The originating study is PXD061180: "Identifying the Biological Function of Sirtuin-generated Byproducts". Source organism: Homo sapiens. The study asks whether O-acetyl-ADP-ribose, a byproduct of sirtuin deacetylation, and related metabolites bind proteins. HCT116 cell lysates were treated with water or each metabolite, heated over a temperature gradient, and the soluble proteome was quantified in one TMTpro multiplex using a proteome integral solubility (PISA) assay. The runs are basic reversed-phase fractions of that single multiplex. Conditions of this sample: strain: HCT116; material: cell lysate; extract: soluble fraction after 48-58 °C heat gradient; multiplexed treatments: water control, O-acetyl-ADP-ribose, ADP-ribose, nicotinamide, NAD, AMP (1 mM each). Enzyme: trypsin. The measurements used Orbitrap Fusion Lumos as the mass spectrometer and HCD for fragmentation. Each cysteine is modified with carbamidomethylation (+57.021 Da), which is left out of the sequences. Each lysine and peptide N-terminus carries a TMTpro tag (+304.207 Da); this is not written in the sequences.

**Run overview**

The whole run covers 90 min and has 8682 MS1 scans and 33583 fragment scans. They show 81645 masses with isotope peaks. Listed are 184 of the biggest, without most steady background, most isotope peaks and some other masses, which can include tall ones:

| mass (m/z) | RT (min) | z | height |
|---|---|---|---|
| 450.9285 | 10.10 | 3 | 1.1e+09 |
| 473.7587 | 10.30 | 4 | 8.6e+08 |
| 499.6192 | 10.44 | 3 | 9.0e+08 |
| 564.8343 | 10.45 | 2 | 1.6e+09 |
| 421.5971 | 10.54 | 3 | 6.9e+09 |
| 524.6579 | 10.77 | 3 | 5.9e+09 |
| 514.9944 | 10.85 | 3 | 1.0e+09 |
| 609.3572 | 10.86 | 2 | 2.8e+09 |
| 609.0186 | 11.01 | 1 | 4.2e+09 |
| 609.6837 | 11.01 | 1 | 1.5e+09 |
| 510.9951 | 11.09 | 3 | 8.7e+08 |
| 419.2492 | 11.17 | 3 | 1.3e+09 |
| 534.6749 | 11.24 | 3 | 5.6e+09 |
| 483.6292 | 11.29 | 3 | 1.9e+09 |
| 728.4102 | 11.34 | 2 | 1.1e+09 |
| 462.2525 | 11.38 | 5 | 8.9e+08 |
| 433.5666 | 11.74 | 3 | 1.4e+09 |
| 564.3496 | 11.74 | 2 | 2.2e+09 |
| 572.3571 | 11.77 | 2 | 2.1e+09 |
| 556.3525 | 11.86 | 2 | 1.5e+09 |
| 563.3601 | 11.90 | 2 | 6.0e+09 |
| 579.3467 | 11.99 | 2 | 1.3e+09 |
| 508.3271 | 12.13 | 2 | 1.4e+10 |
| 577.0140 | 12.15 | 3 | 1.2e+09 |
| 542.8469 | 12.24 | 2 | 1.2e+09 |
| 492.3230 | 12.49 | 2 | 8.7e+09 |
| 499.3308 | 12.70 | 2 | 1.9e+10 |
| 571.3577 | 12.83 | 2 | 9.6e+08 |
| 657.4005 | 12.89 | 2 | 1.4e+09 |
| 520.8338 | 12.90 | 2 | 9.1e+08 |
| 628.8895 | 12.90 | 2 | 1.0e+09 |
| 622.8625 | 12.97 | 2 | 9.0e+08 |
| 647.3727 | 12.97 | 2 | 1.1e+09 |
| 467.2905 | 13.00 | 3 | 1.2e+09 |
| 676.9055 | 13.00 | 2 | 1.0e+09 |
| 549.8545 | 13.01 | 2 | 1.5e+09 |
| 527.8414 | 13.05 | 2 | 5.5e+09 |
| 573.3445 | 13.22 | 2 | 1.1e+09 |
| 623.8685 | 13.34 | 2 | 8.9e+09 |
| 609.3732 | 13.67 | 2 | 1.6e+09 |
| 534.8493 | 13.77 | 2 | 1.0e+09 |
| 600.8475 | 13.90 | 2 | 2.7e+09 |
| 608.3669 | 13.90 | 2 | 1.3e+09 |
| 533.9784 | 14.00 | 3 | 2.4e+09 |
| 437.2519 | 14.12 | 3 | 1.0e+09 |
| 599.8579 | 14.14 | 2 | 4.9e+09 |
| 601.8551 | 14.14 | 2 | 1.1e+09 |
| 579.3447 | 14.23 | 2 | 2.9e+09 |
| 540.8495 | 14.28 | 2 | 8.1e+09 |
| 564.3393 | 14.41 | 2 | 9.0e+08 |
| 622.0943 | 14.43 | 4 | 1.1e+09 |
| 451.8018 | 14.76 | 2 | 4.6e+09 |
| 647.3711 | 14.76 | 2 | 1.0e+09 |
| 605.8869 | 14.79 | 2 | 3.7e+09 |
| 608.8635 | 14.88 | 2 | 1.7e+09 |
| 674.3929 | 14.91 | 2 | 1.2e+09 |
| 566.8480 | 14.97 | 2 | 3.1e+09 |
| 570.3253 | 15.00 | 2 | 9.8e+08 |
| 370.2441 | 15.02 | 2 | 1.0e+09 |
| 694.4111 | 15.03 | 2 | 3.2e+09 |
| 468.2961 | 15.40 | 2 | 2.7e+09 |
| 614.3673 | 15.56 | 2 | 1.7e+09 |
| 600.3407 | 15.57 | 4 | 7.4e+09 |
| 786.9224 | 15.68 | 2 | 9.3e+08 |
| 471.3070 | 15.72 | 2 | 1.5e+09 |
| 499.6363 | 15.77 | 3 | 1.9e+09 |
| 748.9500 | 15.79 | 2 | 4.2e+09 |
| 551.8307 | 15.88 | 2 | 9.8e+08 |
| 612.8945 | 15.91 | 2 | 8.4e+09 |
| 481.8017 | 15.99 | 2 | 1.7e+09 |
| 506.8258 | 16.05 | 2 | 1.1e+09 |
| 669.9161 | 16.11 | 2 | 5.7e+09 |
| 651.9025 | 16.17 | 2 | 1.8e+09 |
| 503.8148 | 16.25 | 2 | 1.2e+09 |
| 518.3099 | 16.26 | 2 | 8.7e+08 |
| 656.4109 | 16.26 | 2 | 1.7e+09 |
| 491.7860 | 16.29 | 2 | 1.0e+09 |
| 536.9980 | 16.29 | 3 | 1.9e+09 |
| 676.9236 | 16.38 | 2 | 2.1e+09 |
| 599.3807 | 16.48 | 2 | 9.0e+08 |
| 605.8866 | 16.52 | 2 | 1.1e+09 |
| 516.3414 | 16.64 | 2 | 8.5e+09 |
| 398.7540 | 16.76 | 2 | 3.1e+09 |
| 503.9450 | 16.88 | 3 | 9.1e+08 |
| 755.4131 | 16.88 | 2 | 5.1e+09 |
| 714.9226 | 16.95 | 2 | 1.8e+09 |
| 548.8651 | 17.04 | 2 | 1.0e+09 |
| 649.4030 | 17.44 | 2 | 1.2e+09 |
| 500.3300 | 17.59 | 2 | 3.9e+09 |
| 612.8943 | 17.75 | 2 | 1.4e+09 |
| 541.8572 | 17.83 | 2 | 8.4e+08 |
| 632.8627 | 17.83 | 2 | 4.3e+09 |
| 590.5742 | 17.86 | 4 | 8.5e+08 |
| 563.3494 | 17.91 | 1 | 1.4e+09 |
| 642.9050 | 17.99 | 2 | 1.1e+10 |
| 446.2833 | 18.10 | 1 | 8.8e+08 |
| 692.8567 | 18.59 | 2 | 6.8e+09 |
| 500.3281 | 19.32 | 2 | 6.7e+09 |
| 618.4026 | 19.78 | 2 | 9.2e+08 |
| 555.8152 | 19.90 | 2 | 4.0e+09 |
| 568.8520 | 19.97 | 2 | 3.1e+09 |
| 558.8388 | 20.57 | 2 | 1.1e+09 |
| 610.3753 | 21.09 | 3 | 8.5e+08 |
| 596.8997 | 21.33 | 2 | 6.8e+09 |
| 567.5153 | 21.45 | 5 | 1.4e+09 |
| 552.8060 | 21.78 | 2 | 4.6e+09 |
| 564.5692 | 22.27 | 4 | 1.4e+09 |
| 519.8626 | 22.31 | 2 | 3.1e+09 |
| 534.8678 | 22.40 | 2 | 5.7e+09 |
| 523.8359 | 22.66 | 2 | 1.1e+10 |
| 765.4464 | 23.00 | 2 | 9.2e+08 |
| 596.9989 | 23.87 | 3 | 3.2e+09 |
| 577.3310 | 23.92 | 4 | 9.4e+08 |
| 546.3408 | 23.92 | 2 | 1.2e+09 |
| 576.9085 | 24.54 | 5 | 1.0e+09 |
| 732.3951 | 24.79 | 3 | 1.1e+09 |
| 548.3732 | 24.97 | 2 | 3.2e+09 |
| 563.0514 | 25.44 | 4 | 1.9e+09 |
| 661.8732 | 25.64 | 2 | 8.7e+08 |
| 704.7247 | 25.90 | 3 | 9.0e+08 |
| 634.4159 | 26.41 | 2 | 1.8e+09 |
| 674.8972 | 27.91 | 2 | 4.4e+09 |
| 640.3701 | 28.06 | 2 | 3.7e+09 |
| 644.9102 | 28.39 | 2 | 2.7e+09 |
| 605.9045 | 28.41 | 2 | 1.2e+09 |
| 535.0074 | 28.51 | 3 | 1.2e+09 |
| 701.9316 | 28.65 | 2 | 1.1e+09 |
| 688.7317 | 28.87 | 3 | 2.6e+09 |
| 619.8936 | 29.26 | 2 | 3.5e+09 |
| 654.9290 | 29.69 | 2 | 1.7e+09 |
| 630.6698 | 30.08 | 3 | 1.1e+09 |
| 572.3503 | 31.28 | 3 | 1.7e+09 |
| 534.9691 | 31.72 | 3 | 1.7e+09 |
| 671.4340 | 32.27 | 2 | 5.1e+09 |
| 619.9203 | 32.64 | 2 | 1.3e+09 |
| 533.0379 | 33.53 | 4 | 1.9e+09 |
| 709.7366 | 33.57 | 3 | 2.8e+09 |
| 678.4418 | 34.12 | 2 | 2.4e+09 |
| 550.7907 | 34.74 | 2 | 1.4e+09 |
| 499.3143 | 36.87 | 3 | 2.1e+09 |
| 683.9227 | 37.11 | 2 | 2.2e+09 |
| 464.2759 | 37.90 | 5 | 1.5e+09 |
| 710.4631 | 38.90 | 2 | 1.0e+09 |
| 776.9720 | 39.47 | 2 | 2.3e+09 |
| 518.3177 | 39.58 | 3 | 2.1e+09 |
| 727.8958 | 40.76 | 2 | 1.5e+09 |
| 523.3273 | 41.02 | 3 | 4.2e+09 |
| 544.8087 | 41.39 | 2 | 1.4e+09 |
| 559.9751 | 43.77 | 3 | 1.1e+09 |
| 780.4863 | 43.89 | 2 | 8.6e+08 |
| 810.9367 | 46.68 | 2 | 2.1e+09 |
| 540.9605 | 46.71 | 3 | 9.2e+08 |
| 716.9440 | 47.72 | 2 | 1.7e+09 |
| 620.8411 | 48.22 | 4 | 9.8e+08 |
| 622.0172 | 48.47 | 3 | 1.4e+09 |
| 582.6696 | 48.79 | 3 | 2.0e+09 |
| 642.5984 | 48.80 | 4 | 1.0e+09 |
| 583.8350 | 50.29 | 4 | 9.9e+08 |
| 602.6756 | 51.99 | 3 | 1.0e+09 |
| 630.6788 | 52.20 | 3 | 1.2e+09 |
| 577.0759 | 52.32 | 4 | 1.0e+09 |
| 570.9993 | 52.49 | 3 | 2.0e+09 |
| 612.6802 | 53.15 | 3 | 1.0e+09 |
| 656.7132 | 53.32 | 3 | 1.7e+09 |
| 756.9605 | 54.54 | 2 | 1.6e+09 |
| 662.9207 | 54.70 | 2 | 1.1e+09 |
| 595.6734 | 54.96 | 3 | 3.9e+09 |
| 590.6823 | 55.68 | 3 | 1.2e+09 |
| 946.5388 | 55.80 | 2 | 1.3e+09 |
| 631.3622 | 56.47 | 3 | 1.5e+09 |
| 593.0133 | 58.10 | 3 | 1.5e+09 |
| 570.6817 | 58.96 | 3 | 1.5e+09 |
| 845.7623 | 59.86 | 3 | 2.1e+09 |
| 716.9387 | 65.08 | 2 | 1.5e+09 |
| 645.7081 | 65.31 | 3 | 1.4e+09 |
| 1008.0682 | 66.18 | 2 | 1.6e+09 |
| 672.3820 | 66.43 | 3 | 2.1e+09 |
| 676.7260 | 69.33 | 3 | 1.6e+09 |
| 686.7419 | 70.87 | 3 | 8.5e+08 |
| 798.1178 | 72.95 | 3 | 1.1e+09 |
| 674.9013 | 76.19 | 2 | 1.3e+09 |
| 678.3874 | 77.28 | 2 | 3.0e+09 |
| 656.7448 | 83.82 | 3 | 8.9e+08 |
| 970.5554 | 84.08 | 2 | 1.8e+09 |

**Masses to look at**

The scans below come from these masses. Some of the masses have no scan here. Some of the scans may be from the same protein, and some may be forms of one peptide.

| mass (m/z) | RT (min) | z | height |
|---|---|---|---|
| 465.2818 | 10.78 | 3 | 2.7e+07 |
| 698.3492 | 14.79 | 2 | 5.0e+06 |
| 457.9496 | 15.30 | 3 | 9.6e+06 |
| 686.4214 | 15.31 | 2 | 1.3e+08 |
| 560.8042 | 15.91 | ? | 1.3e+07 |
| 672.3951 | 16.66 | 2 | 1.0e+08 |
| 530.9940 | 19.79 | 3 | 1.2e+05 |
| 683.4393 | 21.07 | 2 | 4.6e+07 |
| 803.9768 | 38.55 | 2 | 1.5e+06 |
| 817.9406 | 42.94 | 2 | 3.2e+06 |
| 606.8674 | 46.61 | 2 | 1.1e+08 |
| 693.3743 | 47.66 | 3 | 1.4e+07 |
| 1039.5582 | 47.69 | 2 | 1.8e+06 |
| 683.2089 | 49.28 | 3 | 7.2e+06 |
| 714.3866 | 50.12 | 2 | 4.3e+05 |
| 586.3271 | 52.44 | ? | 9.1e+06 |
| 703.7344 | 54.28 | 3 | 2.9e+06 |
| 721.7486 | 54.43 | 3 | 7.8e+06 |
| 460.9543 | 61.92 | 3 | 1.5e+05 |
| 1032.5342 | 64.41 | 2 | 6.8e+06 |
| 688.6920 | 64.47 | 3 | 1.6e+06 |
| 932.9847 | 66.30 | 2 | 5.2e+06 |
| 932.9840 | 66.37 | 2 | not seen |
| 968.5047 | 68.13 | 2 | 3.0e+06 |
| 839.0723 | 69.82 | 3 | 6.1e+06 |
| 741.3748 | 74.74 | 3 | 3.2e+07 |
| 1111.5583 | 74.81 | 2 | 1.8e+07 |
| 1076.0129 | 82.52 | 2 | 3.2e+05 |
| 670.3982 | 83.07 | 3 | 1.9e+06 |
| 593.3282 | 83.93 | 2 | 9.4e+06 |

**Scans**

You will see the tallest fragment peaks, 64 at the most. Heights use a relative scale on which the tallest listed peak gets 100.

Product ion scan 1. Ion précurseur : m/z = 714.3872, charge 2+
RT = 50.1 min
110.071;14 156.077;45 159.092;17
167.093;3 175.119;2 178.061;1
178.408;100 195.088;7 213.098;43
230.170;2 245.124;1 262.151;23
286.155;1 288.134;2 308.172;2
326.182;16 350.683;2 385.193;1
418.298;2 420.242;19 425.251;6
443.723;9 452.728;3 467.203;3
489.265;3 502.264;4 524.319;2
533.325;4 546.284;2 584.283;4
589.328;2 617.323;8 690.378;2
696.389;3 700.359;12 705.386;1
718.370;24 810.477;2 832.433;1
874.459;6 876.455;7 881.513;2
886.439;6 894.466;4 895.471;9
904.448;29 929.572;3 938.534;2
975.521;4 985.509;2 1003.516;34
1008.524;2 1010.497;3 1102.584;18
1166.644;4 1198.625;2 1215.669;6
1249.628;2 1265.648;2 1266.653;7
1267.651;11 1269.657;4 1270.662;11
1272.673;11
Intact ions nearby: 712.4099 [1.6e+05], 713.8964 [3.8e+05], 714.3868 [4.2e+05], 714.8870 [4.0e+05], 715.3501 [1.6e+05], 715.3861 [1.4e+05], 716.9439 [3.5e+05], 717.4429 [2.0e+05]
Possible sequences: unidentified

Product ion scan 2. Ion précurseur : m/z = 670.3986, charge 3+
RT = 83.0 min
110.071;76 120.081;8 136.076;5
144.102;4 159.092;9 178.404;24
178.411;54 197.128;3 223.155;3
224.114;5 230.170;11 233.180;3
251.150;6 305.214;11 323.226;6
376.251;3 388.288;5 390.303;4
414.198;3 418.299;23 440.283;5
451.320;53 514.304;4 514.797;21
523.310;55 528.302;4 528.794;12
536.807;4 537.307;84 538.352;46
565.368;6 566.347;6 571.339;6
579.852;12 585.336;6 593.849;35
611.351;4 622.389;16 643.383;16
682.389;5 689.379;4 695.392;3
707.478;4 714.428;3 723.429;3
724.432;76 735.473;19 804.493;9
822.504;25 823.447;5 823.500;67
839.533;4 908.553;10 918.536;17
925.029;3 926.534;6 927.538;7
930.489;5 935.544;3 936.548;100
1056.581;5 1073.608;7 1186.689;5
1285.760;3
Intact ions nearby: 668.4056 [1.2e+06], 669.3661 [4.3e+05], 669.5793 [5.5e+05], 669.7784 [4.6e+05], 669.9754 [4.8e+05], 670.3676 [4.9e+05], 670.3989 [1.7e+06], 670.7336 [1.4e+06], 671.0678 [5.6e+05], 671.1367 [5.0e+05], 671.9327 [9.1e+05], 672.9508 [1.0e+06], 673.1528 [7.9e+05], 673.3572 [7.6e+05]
Possible sequences:
- IFGLSNHLVWSK (99%)
Source protein: Bifunctional phosphoribosylaminoimidazole carboxylase/phosphoribosylaminoimidazole succinocarboxamide synthetase (PAICS, P22234)
Labelled peaks: 110.071 = imm. H | 120.081 = imm. F | 159.092 = imm. W | 223.155 = internal-HL-CO | 251.150 = internal-HL | 305.214 = whole tag | 390.303 = a1 | 418.299 = b1 | 451.320 = y1 | 528.302 = b7-H2O++ | 528.794 = b7-NH3++ | 537.307 = b7++ | 538.352 = y2 | 565.368 = b2 | 585.336 = b8-NH3++ | 593.849 = b8++ | 622.389 = b3 | 643.383 = b9++ | 707.478 = a4 | 724.432 = y3 | 735.473 = b4 | 804.493 = b5-H2O | 822.504 = b5 | 823.500 = y4 | 908.553 = a6 | 918.536 = b6-H2O | 936.548 = b6 | 1056.581 = b7-NH3 | 1073.608 = b7 | 1186.689 = b8 | 1285.760 = b9

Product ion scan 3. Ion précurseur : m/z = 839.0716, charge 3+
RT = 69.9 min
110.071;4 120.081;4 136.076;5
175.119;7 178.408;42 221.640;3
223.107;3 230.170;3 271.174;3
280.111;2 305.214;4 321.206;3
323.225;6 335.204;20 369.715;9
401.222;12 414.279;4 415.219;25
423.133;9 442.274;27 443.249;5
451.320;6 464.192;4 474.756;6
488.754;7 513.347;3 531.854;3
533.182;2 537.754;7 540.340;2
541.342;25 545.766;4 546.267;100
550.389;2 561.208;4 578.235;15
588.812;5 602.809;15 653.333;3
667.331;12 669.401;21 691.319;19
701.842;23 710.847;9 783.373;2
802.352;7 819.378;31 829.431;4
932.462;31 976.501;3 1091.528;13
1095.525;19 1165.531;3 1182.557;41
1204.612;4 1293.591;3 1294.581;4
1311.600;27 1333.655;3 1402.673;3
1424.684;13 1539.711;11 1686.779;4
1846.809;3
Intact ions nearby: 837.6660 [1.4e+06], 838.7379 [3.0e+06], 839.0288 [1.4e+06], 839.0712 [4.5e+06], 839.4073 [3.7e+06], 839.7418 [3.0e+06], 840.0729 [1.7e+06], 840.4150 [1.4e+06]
Possible sequences:
- HVQCFDLESYLQLNCER (99%)
Source protein: Zinc finger MIZ domain-containing protein 1 (ZMIZ1, Q9ULJ6)
Labelled peaks: 110.071 = imm. H | 120.081 = imm. F | 136.076 = imm. Y | 175.119 = y1 | 221.640 = b1++ | 271.174 = b2++ | 305.214 = whole tag | 335.204 = b3++ | 414.279 = a1 | 415.219 = b4++ | 423.133 = internal-CFD | 442.274 = b1 | 464.192 = y3 | 488.754 = b5++ | 513.347 = a2 | 537.754 = b6-NH3++ | 541.342 = b2 | 546.267 = b6++ | 561.208 = y4-NH3 | 578.235 = y4 | 602.809 = b7++ | 667.331 = b8++ | 669.401 = b3 | 691.319 = y5 | 701.842 = b9-H2O++ | 710.847 = b9++ | 783.373 = b10-H2O++ | 802.352 = y6-NH3 | 819.378 = y6 | 829.431 = b4 | 932.462 = y7 | 976.501 = b5 | 1091.528 = b6 | 1095.525 = y8 | 1165.531 = y9-NH3 | 1182.557 = y9 | 1204.612 = b7 | 1293.591 = y10-H2O | 1294.581 = y10-NH3 | 1311.600 = y10 | 1333.655 = b8 | 1402.673 = b9-H2O | 1424.684 = y11 | 1539.711 = y12 | 1686.779 = y13 | 1846.809 = y14

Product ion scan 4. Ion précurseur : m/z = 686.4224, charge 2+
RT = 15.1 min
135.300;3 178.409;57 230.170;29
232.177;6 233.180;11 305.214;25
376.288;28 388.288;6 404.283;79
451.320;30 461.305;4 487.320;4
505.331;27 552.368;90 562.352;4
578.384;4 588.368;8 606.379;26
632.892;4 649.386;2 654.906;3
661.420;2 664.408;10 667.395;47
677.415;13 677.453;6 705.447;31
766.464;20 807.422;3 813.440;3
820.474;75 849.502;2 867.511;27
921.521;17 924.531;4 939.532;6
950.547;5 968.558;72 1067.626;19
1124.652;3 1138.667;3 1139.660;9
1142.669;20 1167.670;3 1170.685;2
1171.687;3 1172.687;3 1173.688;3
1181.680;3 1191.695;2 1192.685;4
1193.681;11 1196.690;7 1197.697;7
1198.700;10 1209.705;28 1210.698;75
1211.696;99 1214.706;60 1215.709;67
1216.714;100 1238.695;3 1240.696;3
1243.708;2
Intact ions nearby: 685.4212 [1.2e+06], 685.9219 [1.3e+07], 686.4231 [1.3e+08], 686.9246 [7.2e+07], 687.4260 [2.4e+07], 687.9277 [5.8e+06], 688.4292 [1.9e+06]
Possible sequences:
- VTTVDTK (99%)
Source protein: Chloride intracellular channel protein 1 (CLIC1, O00299)
Labelled peaks: 305.214 = whole tag | 376.288 = a1 | 404.283 = b1 | 451.320 = y1 | 487.320 = b2-H2O | 505.331 = b2 | 552.368 = y2 | 578.384 = a3 | 588.368 = b3-H2O | 606.379 = b3 | 649.386 = y3-H2O | 667.395 = y3 | 677.415 = parent-H2O++ | 677.453 = a4 | 705.447 = b4 | 766.464 = y4 | 820.474 = b5 | 849.502 = y5-H2O | 867.511 = y5 | 921.521 = b6 | 950.547 = y6-H2O | 968.558 = y6

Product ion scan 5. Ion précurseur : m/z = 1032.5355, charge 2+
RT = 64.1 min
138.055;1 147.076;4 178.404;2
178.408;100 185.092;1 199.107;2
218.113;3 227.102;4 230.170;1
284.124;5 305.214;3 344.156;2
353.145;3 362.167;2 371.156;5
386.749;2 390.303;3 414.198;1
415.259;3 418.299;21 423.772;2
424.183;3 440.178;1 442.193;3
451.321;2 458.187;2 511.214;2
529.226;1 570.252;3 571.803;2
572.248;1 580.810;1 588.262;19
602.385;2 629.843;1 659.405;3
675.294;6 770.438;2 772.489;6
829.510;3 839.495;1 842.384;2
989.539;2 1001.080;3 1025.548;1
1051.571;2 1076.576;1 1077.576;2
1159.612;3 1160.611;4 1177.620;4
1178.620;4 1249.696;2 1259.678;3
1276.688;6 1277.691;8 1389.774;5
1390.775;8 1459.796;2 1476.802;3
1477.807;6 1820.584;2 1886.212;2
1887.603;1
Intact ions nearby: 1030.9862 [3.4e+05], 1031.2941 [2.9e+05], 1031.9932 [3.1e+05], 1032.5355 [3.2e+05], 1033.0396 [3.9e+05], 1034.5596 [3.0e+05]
Possible sequences:
- LPSGLGCSTVLSPEGSAQ (99%)
Source protein: Bifunctional phosphoribosylaminoimidazole carboxylase/phosphoribosylaminoimidazole succinocarboxamide synthetase (PAICS, P22234)
Labelled peaks: 147.076 = y1 | 218.113 = y2 | 284.124 = internal-PEG | 305.214 = whole tag | 344.156 = y4-H2O | 362.167 = y4 | 371.156 = internal-SPEG | 390.303 = a1 | 418.299 = b1 | 442.193 = internal-PEGSA | 570.252 = y6-H2O | 572.248 = internal-PSGLGC | 588.262 = y6 | 602.385 = b3 | 659.405 = b4 | 675.294 = y7 | 772.489 = b5 | 829.510 = b6 | 989.539 = b7 | 1076.576 = b8 | 1159.612 = b9-H2O | 1177.620 = b9 | 1178.620 = b9 M+1 | 1276.688 = b10 | 1277.691 = b10 M+1 | 1389.774 = b11 | 1390.775 = b11 M+1 | 1476.802 = b12

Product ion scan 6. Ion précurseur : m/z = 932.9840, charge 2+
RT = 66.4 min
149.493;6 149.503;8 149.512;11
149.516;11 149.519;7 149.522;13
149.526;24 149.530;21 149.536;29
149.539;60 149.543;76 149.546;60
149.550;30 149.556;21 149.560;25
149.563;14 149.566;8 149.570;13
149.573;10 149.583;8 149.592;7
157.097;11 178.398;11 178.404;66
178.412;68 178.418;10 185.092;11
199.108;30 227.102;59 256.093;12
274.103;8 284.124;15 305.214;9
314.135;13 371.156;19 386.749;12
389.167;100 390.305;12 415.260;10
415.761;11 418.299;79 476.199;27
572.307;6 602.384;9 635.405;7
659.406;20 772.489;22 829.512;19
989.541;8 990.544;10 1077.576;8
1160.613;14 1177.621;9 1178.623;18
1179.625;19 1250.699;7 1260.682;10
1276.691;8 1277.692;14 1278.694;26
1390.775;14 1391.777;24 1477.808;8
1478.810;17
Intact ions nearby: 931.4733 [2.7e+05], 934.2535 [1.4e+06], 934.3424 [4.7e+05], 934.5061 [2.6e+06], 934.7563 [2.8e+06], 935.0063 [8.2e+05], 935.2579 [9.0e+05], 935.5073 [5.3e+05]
Against scan 5, the neutral mass is about 199.10 Da lighter. The peaks in common include scan 5's b1, b3, b4, b5, b6, b7, b9 and b10. Moved by the same mass: that scan's y6 to 389.167 (y4 here), y7 to 476.199 (y5 here).
Possible sequences:
- LPSGLGCSTVLSPEGS (99%)
Source protein: Bifunctional phosphoribosylaminoimidazole carboxylase/phosphoribosylaminoimidazole succinocarboxamide synthetase (PAICS, P22234)
Labelled peaks: 274.103 = y3-H2O | 284.124 = internal-PEG | 305.214 = whole tag | 314.135 = internal-SPE | 371.156 = y4-H2O | 389.167 = y4 | 390.305 = a1 | 418.299 = b1 | 476.199 = y5 | 602.384 = b3 | 659.406 = b4 | 772.489 = b5 | 829.512 = b6 | 989.541 = b7 | 1177.621 = b9 | 1276.691 = b10

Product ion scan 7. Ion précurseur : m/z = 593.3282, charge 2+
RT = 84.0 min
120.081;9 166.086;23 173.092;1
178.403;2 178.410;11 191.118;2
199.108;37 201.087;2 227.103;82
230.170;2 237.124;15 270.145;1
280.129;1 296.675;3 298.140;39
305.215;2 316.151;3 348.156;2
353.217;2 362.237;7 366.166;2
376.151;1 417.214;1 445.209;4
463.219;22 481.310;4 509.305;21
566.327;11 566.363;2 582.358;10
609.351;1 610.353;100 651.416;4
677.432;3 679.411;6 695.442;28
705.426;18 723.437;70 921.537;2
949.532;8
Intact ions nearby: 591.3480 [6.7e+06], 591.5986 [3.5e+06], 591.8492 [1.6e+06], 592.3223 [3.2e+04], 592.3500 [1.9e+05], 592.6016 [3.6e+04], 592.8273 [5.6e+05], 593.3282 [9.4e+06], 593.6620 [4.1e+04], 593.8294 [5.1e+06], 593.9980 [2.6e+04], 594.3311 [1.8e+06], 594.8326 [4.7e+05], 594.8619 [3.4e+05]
Possible sequences:
- GFTIPEAF (99%)
Source protein: Chloride intracellular channel protein 1 (CLIC1, O00299)
Labelled peaks: 120.081 = imm. F | 166.086 = y1 | 173.092 = internal-EA-CO | 199.108 = internal-PE-CO | 201.087 = internal-EA | 227.103 = internal-PE | 237.124 = y2 | 280.129 = internal-PEA-H2O | 298.140 = internal-PEA | 305.215 = whole tag | 348.156 = y3-H2O | 362.237 = b1 | 366.166 = y3 | 445.209 = y4-H2O | 463.219 = y4 | 481.310 = a2 | 509.305 = b2 | 582.358 = a3 | 610.353 = b3 | 695.442 = a4 | 705.426 = b4-H2O | 723.437 = b4 | 921.537 = a6 | 949.532 = b6

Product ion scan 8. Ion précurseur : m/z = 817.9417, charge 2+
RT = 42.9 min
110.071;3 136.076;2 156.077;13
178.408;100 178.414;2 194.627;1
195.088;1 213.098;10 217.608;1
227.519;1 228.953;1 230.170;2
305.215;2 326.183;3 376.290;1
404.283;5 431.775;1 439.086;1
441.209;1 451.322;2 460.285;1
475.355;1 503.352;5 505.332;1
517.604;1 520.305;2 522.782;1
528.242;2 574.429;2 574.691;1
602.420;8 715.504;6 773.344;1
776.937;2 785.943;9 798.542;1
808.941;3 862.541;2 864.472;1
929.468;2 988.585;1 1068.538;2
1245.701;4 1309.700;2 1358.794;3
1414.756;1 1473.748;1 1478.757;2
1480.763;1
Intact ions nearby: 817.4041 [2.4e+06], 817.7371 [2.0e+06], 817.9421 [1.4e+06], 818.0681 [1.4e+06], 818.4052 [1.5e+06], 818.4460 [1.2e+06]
Possible sequences:
- VVVLM(ox)GSTSDLGH (99%)
Source protein: Bifunctional phosphoribosylaminoimidazole carboxylase/phosphoribosylaminoimidazole succinocarboxamide synthetase (PAICS, P22234)
Labelled peaks: 110.071 = imm. H | 156.077 = y1 | 195.088 = y2-H2O | 213.098 = y2 | 305.215 = whole tag | 326.183 = y3 | 376.290 = a1 | 404.283 = b1 | 441.209 = y4 | 475.355 = a2 | 503.352 = b2 | 528.242 = y5 | 574.429 = a3 | 602.420 = b3 | 715.504 = b4 | 773.344 = y8 | 785.943 = parent-CH4SO++ | 798.542 = b5-CH4SO | 808.941 = parent-H2O++ | 862.541 = b5 | 988.585 = b7-H2O | 1068.538 = y11-CH4SO | 1245.701 = b10-CH4SO | 1309.700 = b10 | 1358.794 = b11-CH4SO

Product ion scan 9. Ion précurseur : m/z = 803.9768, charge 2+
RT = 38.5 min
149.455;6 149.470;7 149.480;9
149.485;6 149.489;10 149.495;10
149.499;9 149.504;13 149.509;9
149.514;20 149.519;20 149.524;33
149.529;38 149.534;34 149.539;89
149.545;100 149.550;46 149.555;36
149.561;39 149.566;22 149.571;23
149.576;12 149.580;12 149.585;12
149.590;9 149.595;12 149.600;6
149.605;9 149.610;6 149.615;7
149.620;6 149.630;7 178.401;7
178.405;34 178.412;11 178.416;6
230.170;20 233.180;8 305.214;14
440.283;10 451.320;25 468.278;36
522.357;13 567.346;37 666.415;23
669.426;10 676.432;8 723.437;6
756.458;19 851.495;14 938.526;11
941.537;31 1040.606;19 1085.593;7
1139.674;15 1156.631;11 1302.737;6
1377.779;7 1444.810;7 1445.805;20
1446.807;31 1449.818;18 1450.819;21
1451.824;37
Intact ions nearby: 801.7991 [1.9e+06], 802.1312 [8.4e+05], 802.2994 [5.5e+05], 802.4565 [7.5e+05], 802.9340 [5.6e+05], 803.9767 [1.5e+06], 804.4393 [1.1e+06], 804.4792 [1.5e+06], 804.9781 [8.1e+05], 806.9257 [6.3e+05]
Possible sequences:
- YVVGQSFAK (99%)
Source protein: ATP-dependent clpX-like chaperone, mitochondrial (CLPX, O76031)
Labelled peaks: 305.214 = whole tag | 440.283 = a1 | 451.320 = y1 | 468.278 = b1 | 522.357 = y2 | 567.346 = b2 | 666.415 = b3 | 669.426 = y3 | 723.437 = b4 | 756.458 = y4 | 851.495 = b5 | 938.526 = b6 | 941.537 = y6 | 1040.606 = y7 | 1085.593 = b7 | 1139.674 = y8 | 1156.631 = b8

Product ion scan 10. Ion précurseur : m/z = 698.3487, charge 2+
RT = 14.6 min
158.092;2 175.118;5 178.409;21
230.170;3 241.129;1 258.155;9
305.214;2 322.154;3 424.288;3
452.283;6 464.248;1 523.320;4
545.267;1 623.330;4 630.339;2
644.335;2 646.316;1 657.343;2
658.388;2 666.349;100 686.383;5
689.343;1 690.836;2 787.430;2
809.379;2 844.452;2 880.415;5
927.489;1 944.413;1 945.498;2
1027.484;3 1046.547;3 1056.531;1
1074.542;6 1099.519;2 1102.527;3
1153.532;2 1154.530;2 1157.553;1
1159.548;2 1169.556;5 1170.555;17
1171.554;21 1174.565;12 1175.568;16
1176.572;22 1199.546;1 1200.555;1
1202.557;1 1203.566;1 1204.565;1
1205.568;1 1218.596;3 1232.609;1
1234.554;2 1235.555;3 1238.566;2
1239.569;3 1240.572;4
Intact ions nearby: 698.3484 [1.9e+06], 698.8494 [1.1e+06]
Possible sequences:
- FAYTGTEM(ox)R (90%)
Source protein: Lys-63-specific deubiquitinase BRCC36 (BRCC3, P46736)
Labelled peaks: 158.092 = y1-NH3 | 175.118 = y1 | 258.155 = y2-CH4SO | 305.214 = whole tag | 322.154 = y2 | 424.288 = a1 | 452.283 = b1 | 523.320 = b2 | 545.267 = y5-CH4SO | 646.316 = y6-CH4SO | 658.388 = a3 | 666.349 = parent-CH4SO++ | 686.383 = b3 | 689.343 = parent-H2O++ | 787.430 = b4 | 809.379 = y7-CH4SO | 844.452 = b5 | 880.415 = y8-CH4SO | 927.489 = b6-H2O | 944.413 = y8 | 945.498 = b6 | 1046.547 = a7 | 1056.531 = b7-H2O | 1074.542 = b7 | 1203.566 = b8-H2O | 1204.565 = b8-H2O M+1 | 1205.568 = b8-H2O M+2

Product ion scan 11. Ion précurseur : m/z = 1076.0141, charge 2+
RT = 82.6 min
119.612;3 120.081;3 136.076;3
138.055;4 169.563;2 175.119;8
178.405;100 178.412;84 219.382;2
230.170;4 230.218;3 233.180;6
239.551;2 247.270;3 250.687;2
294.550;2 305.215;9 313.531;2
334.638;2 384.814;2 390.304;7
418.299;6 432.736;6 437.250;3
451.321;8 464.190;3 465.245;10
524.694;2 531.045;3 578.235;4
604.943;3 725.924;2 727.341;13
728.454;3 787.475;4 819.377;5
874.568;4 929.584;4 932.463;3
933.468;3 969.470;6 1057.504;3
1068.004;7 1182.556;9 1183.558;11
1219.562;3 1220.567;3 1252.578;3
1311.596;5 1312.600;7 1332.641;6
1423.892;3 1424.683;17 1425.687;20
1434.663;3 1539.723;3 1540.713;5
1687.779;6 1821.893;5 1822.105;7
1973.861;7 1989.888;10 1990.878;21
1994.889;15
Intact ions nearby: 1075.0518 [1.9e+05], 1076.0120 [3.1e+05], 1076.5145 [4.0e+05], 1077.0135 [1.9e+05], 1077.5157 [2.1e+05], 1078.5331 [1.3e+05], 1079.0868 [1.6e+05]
Compared with scan 3, the neutral mass is about 364.18 Da lighter. Recurring here: that scan's y3, y4, y6, y7, y9, y10, y11 and y12. Moved by the same mass: scan 3's b4 to 465.245 (b1 here), b6 to 727.341 (b3 here), b8 to 969.470 (b5 here).
Possible sequences:
- CFDLESYLQLNCER (99%)
Source protein: Zinc finger MIZ domain-containing protein 1 (ZMIZ1, Q9ULJ6) (or a close relative)
Labelled peaks: 120.081 = imm. F | 136.076 = imm. Y | 175.119 = y1 | 305.215 = whole tag | 437.250 = a1 | 464.190 = y3 | 465.245 = b1 | 578.235 = y4 | 727.341 = b3 | 819.377 = y6 | 932.463 = y7 | 969.470 = b5 | 1182.556 = y9 | 1183.558 = y9 M+1 | 1219.562 = b7 | 1220.567 = b7 M+1 | 1311.596 = y10 | 1312.600 = y10 M+1 | 1332.641 = b8 | 1424.683 = y11 | 1425.687 = y11 M+1 | 1539.723 = y12 | 1540.713 = y12 M+1

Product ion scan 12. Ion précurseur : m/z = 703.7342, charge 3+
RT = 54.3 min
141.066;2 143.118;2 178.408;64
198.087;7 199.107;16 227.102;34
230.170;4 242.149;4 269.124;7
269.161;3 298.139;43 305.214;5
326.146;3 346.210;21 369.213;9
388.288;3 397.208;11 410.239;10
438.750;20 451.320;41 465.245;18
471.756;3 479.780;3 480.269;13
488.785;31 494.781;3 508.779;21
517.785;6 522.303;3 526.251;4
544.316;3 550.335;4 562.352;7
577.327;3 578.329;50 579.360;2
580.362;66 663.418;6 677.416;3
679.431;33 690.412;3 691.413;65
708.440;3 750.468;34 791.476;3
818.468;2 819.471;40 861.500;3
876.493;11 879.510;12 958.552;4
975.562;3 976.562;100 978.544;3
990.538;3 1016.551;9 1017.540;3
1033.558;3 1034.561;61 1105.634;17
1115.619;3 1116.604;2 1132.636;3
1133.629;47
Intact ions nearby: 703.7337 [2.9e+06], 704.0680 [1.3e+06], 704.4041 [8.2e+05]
Possible sequences:
- CLLQGTGVPEAVEK (99%)
Source protein: N-lysine methyltransferase SETD6 (SETD6, Q8TBK2)
Labelled peaks: 199.107 = internal-PE-CO | 227.102 = internal-PE | 242.149 = internal-LQ | 298.139 = internal-PEA | 305.214 = whole tag | 397.208 = internal-VPEA | 451.320 = y1 | 465.245 = b1 | 479.780 = y6-H2O++ | 480.269 = y6-NH3++ | 488.785 = y6++ | 526.251 = internal-PEAVE | 550.335 = a2 | 562.352 = y2-H2O | 578.329 = b2 | 580.362 = y2 | 663.418 = a3 | 679.431 = y3 | 691.413 = b3 | 750.468 = y4 | 791.476 = a4 | 819.471 = b4 | 861.500 = y5-H2O | 876.493 = b5 | 879.510 = y5 | 958.552 = y6-H2O | 976.562 = y6 | 1016.551 = b7-H2O | 1017.540 = b7-NH3 | 1034.561 = b7 | 1105.634 = a8 | 1115.619 = b8-H2O | 1116.604 = b8-NH3 | 1133.629 = b8

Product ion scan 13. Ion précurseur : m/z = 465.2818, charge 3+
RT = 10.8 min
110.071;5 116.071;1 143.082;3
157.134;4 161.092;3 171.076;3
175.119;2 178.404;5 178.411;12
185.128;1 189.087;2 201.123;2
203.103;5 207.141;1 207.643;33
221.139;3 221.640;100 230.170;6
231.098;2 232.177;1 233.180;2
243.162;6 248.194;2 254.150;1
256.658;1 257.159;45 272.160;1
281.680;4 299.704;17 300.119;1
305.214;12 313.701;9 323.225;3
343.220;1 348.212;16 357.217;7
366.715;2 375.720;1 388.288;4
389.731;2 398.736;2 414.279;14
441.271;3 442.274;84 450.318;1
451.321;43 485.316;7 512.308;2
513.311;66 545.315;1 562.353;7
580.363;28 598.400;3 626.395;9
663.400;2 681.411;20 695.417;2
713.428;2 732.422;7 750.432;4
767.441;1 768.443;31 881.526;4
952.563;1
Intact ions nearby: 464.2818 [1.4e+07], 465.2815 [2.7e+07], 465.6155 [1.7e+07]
Possible sequences:
- HALSTEK (50%)
- HAISTEK (50%)
The sequence fits with Ile and with Leu.
Source protein: Lys-63-specific deubiquitinase BRCC36 (BRCC3, P46736) (or a close relative)
Labelled peaks under the best match: 110.071 = imm. H | 157.134 = internal-AL-CO | 161.092 = internal-ST-CO | 171.076 = internal-ST-H2O | 185.128 = internal-AL | 189.087 = internal-ST | 201.123 = internal-LS | 203.103 = internal-TE-CO | 221.640 = b1++ | 231.098 = internal-TE | 254.150 = internal-ALS-H2O | 257.159 = b2++ | 272.160 = internal-ALS | 281.680 = y2-H2O++ | 305.214 = whole tag | 313.701 = b3++ | 348.212 = b4-H2O++ | 357.217 = b4++ | 375.720 = y4-H2O++ | 398.736 = b5-H2O++ | 414.279 = a1 | 441.271 = y5++ | 442.274 = b1 | 451.321 = y1 | 485.316 = a2 | 513.311 = b2 | 562.353 = y2-H2O | 580.363 = y2 | 598.400 = a3 | 626.395 = b3 | 663.400 = y3-H2O | 681.411 = y3 | 695.417 = b4-H2O | 713.428 = b4 | 750.432 = y4-H2O | 768.443 = y4 | 881.526 = y5 | 952.563 = y6

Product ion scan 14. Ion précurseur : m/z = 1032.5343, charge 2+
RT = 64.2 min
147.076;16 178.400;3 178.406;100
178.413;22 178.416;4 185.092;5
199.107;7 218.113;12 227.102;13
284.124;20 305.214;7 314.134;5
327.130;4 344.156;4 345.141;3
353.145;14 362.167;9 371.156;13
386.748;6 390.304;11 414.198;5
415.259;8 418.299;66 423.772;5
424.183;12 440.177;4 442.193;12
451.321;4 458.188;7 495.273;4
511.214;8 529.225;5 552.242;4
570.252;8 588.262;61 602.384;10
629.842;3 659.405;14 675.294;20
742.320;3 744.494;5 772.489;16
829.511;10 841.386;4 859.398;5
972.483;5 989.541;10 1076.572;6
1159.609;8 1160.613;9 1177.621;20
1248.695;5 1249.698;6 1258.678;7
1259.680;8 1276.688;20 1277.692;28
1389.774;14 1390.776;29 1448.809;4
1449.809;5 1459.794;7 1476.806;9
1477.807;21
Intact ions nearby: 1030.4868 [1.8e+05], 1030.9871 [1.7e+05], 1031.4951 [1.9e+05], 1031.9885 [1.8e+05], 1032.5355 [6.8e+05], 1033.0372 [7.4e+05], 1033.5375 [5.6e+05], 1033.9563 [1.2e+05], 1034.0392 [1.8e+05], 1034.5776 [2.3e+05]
Same precursor as scan 5 and at about the same time. Recurring here: scan 5's b10, b11, b12, y1, y2, y4, y6 and y7.
Possible sequences:
- LPSGLGCSTVLSPEGSAQ (99%)
Source protein: Bifunctional phosphoribosylaminoimidazole carboxylase/phosphoribosylaminoimidazole succinocarboxamide synthetase (PAICS, P22234)
Labelled peaks: 147.076 = y1 | 185.092 = internal-PS | 199.107 = internal-PE-CO | 218.113 = y2 | 227.102 = internal-PE | 284.124 = internal-PEG | 305.214 = whole tag | 314.134 = internal-SPE | 344.156 = y4-H2O | 345.141 = y4-NH3 | 362.167 = y4 | 371.156 = internal-SPEG | 390.304 = a1 | 418.299 = b1 | 442.193 = internal-PEGSA | 570.252 = y6-H2O | 588.262 = y6 | 602.384 = b3 | 659.405 = b4 | 675.294 = y7 | 744.494 = a5 | 772.489 = b5 | 829.511 = b6 | 989.541 = b7 | 1076.572 = b8 | 1159.609 = b9-H2O | 1160.613 = b9-H2O M+1 | 1177.621 = b9 | 1248.695 = a10 | 1249.698 = a10 M+1 | 1258.678 = b10-H2O | 1259.680 = b10-H2O M+1 | 1276.688 = b10 | 1277.692 = b10 M+1 | 1389.774 = b11 | 1448.809 = a12 | 1449.809 = a12 M+1 | 1476.806 = b12

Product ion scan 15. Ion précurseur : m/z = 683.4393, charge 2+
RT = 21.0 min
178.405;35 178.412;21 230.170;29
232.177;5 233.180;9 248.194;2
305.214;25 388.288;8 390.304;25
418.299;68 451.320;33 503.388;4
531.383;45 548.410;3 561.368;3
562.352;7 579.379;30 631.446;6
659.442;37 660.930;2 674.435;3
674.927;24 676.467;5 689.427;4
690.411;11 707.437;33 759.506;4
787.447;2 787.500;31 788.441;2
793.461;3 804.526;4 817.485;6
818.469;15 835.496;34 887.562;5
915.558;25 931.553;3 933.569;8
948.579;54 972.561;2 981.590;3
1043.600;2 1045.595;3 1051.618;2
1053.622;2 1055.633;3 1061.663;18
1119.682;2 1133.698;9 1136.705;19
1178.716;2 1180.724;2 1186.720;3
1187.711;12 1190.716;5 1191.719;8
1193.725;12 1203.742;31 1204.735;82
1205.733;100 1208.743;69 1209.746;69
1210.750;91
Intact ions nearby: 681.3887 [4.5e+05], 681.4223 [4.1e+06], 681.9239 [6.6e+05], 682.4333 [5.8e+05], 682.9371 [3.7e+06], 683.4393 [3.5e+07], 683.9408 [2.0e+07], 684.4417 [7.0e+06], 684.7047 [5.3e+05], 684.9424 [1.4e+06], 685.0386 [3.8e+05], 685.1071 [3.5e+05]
Possible sequences:
- ILQQAGK (98%)
Source protein: Ninein (NIN, Q8N4C6)
Labelled peaks: 305.214 = whole tag | 390.304 = a1 | 418.299 = b1 | 451.320 = y1 | 503.388 = a2 | 531.383 = b2 | 561.368 = y3-H2O | 562.352 = y3-NH3 | 579.379 = y3 | 631.446 = a3 | 659.442 = b3 | 674.435 = parent-H2O++ | 674.927 = parent-NH3++ | 689.427 = y4-H2O | 690.411 = y4-NH3 | 707.437 = y4 | 759.506 = a4 | 787.500 = b4 | 818.469 = y5-NH3 | 835.496 = y5 | 887.562 = a6 | 915.558 = b6 | 931.553 = y6-NH3 | 948.579 = y6

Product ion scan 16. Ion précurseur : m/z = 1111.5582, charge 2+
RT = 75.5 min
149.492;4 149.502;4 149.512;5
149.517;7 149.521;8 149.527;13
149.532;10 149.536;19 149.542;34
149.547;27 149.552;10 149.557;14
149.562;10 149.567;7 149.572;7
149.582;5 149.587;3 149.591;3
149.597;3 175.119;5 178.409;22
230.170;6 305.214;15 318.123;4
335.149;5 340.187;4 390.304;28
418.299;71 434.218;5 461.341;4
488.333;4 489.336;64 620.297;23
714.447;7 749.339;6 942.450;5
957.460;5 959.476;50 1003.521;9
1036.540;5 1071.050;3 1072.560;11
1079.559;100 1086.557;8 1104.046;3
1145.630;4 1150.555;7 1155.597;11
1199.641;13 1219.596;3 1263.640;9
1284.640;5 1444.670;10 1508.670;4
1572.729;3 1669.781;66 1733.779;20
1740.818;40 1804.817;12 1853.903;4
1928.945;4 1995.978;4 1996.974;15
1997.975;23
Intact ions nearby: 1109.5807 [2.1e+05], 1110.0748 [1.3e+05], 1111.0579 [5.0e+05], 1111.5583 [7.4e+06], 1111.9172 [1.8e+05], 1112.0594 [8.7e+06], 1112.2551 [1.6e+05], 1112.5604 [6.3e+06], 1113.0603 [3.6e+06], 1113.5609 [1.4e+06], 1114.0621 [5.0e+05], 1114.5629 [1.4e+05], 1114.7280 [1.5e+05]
Possible sequences:
- IAPQCEM(ox)IPIEWVCR (99%)
Source protein: Bifunctional phosphoribosylaminoimidazole carboxylase/phosphoribosylaminoimidazole succinocarboxamide synthetase (PAICS, P22234)
Labelled peaks: 175.119 = y1 | 305.214 = whole tag | 318.123 = y2-NH3 | 335.149 = y2 | 340.187 = internal-PIE | 390.304 = a1 | 418.299 = b1 | 434.218 = y3 | 461.341 = a2 | 489.336 = b2 | 620.297 = y4 | 714.447 = b4 | 749.339 = y5 | 942.450 = y7-NH3 | 959.476 = y7 | 1003.521 = b6 | 1072.560 = y8 | 1079.559 = parent-CH4SO++ | 1086.557 = b7-CH4SO | 1150.555 = b7 | 1155.597 = y9-CH4SO | 1199.641 = b8-CH4SO | 1219.596 = y9 | 1263.640 = b8 | 1284.640 = y10-CH4SO | 1444.670 = y11-CH4SO | 1508.670 = y11 | 1572.729 = y12-CH4SO | 1669.781 = y13-CH4SO | 1733.779 = y13 | 1740.818 = y14-CH4SO | 1804.817 = y14

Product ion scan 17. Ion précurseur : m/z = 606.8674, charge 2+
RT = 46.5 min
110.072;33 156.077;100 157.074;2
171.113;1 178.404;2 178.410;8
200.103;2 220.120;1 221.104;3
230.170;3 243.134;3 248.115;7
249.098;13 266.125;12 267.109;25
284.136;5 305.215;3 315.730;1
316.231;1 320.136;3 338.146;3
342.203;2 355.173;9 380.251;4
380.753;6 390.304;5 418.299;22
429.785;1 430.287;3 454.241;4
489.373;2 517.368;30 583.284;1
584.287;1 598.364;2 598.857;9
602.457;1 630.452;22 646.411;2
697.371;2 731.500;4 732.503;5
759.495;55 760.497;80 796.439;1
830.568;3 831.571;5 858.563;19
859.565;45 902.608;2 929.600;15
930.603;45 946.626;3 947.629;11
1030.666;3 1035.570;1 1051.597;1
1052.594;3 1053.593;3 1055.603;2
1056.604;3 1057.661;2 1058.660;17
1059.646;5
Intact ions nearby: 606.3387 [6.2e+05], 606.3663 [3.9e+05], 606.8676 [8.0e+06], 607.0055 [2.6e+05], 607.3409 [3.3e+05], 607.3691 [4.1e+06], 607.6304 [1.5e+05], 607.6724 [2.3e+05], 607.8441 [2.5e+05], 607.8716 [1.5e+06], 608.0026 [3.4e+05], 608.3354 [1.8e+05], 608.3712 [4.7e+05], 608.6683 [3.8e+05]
Possible sequences:
- LVLEVAQH (99%)
Source protein: ATP synthase F(1) complex subunit beta, mitochondrial (ATP5F1B, P06576)
Labelled peaks: 110.072 = imm. H | 156.077 = y1 | 171.113 = internal-VA | 200.103 = internal-AQ | 243.134 = internal-LE | 266.125 = y2-H2O | 267.109 = y2-NH3 | 284.136 = y2 | 305.215 = whole tag | 338.146 = y3-NH3 | 342.203 = internal-VLE | 355.173 = y3 | 390.304 = a1 | 418.299 = b1 | 454.241 = y4 | 489.373 = a2 | 517.368 = b2 | 583.284 = y5 | 602.457 = a3 | 630.452 = b3 | 731.500 = a4 | 759.495 = b4 | 830.568 = a5 | 858.563 = b5 | 929.600 = b6 | 1057.661 = b7

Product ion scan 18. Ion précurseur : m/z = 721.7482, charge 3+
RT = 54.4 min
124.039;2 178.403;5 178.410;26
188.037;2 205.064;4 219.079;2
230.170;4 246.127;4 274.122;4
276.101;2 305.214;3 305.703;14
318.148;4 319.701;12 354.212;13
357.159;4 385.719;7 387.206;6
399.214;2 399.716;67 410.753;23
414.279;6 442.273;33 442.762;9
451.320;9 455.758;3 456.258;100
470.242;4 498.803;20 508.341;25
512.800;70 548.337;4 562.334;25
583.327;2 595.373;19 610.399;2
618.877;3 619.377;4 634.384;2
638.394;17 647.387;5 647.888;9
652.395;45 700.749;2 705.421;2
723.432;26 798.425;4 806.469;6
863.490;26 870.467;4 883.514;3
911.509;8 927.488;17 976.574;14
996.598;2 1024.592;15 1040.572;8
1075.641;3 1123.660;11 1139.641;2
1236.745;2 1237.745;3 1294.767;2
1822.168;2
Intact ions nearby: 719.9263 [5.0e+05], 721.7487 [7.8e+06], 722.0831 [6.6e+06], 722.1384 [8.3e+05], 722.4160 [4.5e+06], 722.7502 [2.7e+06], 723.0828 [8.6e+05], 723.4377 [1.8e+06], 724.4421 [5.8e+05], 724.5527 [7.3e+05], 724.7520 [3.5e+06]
Possible sequences:
- HPVCLLVLGM(ox)AGSGK (99%)
Source protein: GPN-loop GTPase 1 (GPN1, Q9HCN4)
Labelled peaks: 205.064 = internal-GM(ox) | 219.079 = internal-M(ox)A | 246.127 = internal-CL-CO | 274.122 = internal-CL | 276.101 = internal-GM(ox)A | 305.214 = whole tag | 318.148 = internal-LGM(ox) | 319.701 = b3++ | 357.159 = internal-PVC | 387.206 = internal-CLL | 399.716 = b4++ | 414.279 = a1 | 442.273 = b1 | 451.320 = y1 | 456.258 = b5++ | 470.242 = internal-PVCL | 508.341 = y2 | 512.800 = b6++ | 562.334 = b7++ | 583.327 = internal-PVCLL | 595.373 = y3 | 610.399 = a3 | 618.877 = b8++ | 619.377 = b8++ M+1 | 634.384 = y4-H2O | 638.394 = b3 | 647.387 = b9++ | 652.395 = y4 | 705.421 = y5-H2O | 723.432 = y5 | 798.425 = b4 | 806.469 = y6-CH4SO | 863.490 = y7-CH4SO | 870.467 = y6 | 883.514 = a5 | 911.509 = b5 | 927.488 = y7 | 976.574 = y8-CH4SO | 996.598 = a6 | 1024.592 = b6 | 1040.572 = y8 | 1075.641 = y9-CH4SO | 1123.660 = b7 | 1139.641 = y9 | 1236.745 = b8 | 1237.745 = b8 M+1

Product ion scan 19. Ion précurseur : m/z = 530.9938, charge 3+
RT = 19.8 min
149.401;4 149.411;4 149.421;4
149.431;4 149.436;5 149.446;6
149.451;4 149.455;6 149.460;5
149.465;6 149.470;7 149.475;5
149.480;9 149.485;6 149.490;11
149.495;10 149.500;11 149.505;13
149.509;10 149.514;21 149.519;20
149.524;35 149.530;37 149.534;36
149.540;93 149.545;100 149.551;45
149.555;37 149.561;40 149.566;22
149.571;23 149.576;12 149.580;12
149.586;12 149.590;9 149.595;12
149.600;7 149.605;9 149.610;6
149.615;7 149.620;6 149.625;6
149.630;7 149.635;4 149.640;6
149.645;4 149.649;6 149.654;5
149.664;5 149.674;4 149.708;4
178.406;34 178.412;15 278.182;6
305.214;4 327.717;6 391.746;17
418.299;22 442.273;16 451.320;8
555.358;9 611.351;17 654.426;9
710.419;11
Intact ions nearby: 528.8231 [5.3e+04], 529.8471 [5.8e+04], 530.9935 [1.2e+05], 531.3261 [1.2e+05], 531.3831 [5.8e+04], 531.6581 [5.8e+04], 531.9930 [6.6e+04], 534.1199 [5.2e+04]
Possible sequences:
- HIVQVVCK (80%)
Source protein: Chloride intracellular channel protein 1 (CLIC1, O00299), if the peptide is right
Labelled peaks: 278.182 = b2++ | 305.214 = whole tag | 327.717 = b3++ | 391.746 = b4++ | 442.273 = b1 | 451.320 = y1 | 555.358 = b2 | 611.351 = y2 | 654.426 = b3 | 710.419 = y3

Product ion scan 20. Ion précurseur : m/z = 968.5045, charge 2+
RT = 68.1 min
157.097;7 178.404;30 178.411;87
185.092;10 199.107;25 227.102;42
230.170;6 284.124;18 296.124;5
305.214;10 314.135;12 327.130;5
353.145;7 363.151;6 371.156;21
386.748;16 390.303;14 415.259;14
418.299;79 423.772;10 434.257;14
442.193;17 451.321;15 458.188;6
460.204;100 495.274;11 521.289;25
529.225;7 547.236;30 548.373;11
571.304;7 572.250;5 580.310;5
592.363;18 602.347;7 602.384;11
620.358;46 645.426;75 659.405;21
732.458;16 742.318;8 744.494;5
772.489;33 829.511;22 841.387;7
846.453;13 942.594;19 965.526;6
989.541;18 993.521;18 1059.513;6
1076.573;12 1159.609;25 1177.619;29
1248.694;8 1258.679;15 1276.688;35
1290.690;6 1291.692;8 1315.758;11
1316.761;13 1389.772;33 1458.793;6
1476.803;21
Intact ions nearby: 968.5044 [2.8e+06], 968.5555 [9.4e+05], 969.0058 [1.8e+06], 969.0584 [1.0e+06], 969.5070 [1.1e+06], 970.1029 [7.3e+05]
Compared with scan 6, this peptide measures about 71.04 Da heavier. The peaks in common include scan 6's b1, b3, b4, b5, b6, b7, b9 and b10. Shifted by that mass: scan 6's y4 to 460.204 (y5 here), y5 to 547.236 (y6 here).
Possible sequences:
- LPSGLGCSTVLSPEGSA (99%)
Source protein: Bifunctional phosphoribosylaminoimidazole carboxylase/phosphoribosylaminoimidazole succinocarboxamide synthetase (PAICS, P22234)
Labelled peaks: 157.097 = internal-PS-CO | 185.092 = internal-PS | 199.107 = internal-PE-CO | 227.102 = internal-PE | 284.124 = internal-PEG | 296.124 = internal-SPE-H2O | 305.214 = whole tag | 314.135 = internal-SPE | 363.151 = y4 | 371.156 = internal-SPEG | 390.303 = a1 | 418.299 = b1 | 442.193 = y5-H2O | 460.204 = y5 | 529.225 = y6-H2O | 547.236 = y6 | 572.250 = internal-PSGLGC | 602.384 = b3 | 659.405 = b4 | 744.494 = a5 | 772.489 = b5 | 829.511 = b6 | 989.541 = b7 | 1076.573 = b8 | 1159.609 = b9-H2O | 1177.619 = b9 | 1248.694 = a10 | 1258.679 = b10-H2O | 1276.688 = b10 | 1389.772 = b11 | 1458.793 = b12-H2O | 1476.803 = b12

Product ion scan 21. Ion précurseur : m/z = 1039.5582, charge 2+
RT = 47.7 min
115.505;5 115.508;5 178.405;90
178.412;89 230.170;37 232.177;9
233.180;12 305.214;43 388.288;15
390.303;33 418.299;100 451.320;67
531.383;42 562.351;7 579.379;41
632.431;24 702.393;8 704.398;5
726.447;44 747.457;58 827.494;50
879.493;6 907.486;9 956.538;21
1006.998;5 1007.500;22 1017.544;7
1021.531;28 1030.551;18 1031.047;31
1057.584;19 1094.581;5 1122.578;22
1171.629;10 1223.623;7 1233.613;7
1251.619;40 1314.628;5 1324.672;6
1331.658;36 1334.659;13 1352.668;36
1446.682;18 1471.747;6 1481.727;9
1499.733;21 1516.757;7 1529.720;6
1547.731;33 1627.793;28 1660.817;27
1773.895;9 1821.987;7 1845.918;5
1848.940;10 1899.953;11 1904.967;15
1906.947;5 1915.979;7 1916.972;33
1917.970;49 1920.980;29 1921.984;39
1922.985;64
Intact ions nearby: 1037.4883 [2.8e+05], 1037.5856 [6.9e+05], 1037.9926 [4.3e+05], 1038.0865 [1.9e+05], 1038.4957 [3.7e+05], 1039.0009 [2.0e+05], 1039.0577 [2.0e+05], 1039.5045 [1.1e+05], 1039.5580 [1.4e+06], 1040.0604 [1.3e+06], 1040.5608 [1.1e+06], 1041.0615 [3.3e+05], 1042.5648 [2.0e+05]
Possible sequences:
- LLTDCNTETFQK (99%)
Source protein: Vacuolar protein sorting-associated protein 53 homolog (VPS53, Q5VIR6)
Labelled peaks: 305.214 = whole tag | 390.303 = a1 | 418.299 = b1 | 451.320 = y1 | 531.383 = b2 | 562.351 = y2-NH3 | 579.379 = y2 | 632.431 = b3 | 726.447 = y3 | 747.457 = b4 | 827.494 = y4 | 879.493 = a5 | 907.486 = b5 | 956.538 = y5 | 1021.531 = b6 | 1030.551 = parent-H2O++ | 1031.047 = parent-NH3++ | 1057.584 = y6 | 1094.581 = a7 | 1122.578 = b7 | 1171.629 = y7 | 1223.623 = a8 | 1233.613 = b8-H2O | 1251.619 = b8 | 1314.628 = y8-NH3 | 1324.672 = a9 | 1331.658 = y8 | 1334.659 = b9-H2O | 1352.668 = b9 | 1446.682 = y9 | 1471.747 = a10 | 1481.727 = b10-H2O | 1499.733 = b10 | 1529.720 = y10-H2O | 1547.731 = y10 | 1627.793 = b11 | 1660.817 = y11

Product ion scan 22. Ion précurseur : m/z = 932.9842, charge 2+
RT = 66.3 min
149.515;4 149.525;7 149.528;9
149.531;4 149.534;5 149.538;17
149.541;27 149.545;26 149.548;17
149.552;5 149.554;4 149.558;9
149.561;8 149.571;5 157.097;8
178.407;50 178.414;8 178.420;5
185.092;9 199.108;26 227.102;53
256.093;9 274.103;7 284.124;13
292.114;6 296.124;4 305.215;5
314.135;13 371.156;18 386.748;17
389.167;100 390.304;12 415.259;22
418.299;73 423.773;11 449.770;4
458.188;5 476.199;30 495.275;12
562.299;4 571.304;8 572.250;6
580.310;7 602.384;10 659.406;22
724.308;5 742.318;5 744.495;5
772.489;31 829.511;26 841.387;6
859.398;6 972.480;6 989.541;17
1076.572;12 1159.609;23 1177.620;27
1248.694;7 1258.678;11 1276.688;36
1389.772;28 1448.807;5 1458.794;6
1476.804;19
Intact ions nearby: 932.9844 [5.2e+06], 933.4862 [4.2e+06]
The same precursor as scan 6 and at about the same time. Recurring here: scan 6's b4, b5, b6, b7, b9, b10, y4 and y5.
Possible sequences:
- LPSGLGCSTVLSPEGS (99%)
Source protein: Bifunctional phosphoribosylaminoimidazole carboxylase/phosphoribosylaminoimidazole succinocarboxamide synthetase (PAICS, P22234)
Labelled peaks: 157.097 = internal-PS-CO | 185.092 = internal-PS | 199.108 = internal-PE-CO | 227.102 = internal-PE | 274.103 = y3-H2O | 284.124 = internal-PEG | 292.114 = y3 | 296.124 = internal-SPE-H2O | 305.215 = whole tag | 314.135 = internal-SPE | 371.156 = y4-H2O | 389.167 = y4 | 390.304 = a1 | 418.299 = b1 | 458.188 = y5-H2O | 476.199 = y5 | 572.250 = internal-PSGLGC | 602.384 = b3 | 659.406 = b4 | 744.495 = a5 | 772.489 = b5 | 829.511 = b6 | 989.541 = b7 | 1076.572 = b8 | 1159.609 = b9-H2O | 1177.620 = b9 | 1248.694 = a10 | 1258.678 = b10-H2O | 1276.688 = b10 | 1389.772 = b11 | 1448.807 = a12 | 1458.794 = b12-H2O | 1476.804 = b12

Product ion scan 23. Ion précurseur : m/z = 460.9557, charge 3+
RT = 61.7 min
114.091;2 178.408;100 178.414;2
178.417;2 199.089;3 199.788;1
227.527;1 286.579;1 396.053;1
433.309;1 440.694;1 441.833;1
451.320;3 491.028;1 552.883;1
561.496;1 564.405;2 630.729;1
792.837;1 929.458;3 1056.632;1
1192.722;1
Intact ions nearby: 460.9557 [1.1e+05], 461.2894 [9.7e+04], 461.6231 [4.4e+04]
Possible sequences: unassigned

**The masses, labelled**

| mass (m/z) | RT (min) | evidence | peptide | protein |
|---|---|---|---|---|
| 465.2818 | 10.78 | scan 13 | HALSTEK (I or L uncertain) | BRCC3 (or a close relative) |
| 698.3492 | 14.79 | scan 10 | FAYTGTEM(ox)R | BRCC3 |
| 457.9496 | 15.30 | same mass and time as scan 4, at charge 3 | VTTVDTK | CLIC1 |
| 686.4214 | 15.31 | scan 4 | VTTVDTK | CLIC1 |
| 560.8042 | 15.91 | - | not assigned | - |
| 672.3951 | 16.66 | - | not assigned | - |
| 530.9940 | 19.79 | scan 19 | HIVQVVCK (uncertain) | CLIC1, if the peptide is right |
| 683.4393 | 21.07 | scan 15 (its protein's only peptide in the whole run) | ILQQAGK | NIN (rests on one peptide) |
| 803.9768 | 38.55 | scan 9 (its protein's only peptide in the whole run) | YVVGQSFAK | CLPX (rests on one peptide) |
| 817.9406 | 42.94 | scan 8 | VVVLM(ox)GSTSDLGH | PAICS |
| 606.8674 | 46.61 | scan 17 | LVLEVAQH | ATP5F1B |
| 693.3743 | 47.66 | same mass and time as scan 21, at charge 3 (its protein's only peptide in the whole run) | LLTDCNTETFQK | VPS53 (rests on one peptide) |
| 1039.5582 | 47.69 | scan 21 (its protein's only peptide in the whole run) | LLTDCNTETFQK | VPS53 (rests on one peptide) |
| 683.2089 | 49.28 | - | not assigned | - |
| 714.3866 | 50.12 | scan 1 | not assigned | - |
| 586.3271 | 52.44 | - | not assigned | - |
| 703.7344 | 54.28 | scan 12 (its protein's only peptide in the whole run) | CLLQGTGVPEAVEK | SETD6 (rests on one peptide) |
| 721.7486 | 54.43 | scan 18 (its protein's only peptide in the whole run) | HPVCLLVLGM(ox)AGSGK | GPN1 (rests on one peptide) |
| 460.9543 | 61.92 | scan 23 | not assigned | - |
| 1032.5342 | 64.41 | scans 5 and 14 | LPSGLGCSTVLSPEGSAQ | PAICS |
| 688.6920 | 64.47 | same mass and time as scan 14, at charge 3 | LPSGLGCSTVLSPEGSAQ | PAICS |
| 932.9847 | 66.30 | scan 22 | LPSGLGCSTVLSPEGS | PAICS |
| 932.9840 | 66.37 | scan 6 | LPSGLGCSTVLSPEGS | PAICS |
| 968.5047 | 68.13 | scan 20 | LPSGLGCSTVLSPEGSA | PAICS |
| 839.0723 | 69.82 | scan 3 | HVQCFDLESYLQLNCER | ZMIZ1 |
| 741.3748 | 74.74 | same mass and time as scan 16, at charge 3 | IAPQCEM(ox)IPIEWVCR | PAICS |
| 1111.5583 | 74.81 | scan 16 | IAPQCEM(ox)IPIEWVCR | PAICS |
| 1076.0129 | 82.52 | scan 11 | CFDLESYLQLNCER | ZMIZ1 (or a close relative) |
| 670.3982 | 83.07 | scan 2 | IFGLSNHLVWSK | PAICS |
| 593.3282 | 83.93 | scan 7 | GFTIPEAF | CLIC1 |

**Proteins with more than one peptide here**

- Scans 2, 5, 6, 8, 14, 16, 20 and 22: 6 peptides of Bifunctional phosphoribosylaminoimidazole carboxylase/phosphoribosylaminoimidazole succinocarboxamide synthetase (PAICS, P22234). These scans cover residues 87-101, 268-280, 368-385 and 390-401 of its 425 residues.
- Scans 3 and 11: 2 peptides of Zinc finger MIZ domain-containing protein 1 (ZMIZ1, Q9ULJ6). These scans cover residues 760-776 of its 1067 residues. 1 of the peptides could also come from a close relative.
- Scans 4 and 7: 2 peptides of Chloride intracellular channel protein 1 (CLIC1, O00299). These scans cover residues 43-49 and 196-203 of its 241 residues. Scan 19 may belong here too.
- Scans 10 and 13: 2 peptides of Lys-63-specific deubiquitinase BRCC36 (BRCC3, P46736). These scans cover residues 25-31 and 52-60 of its 316 residues. 1 of the peptides could also come from a close relative.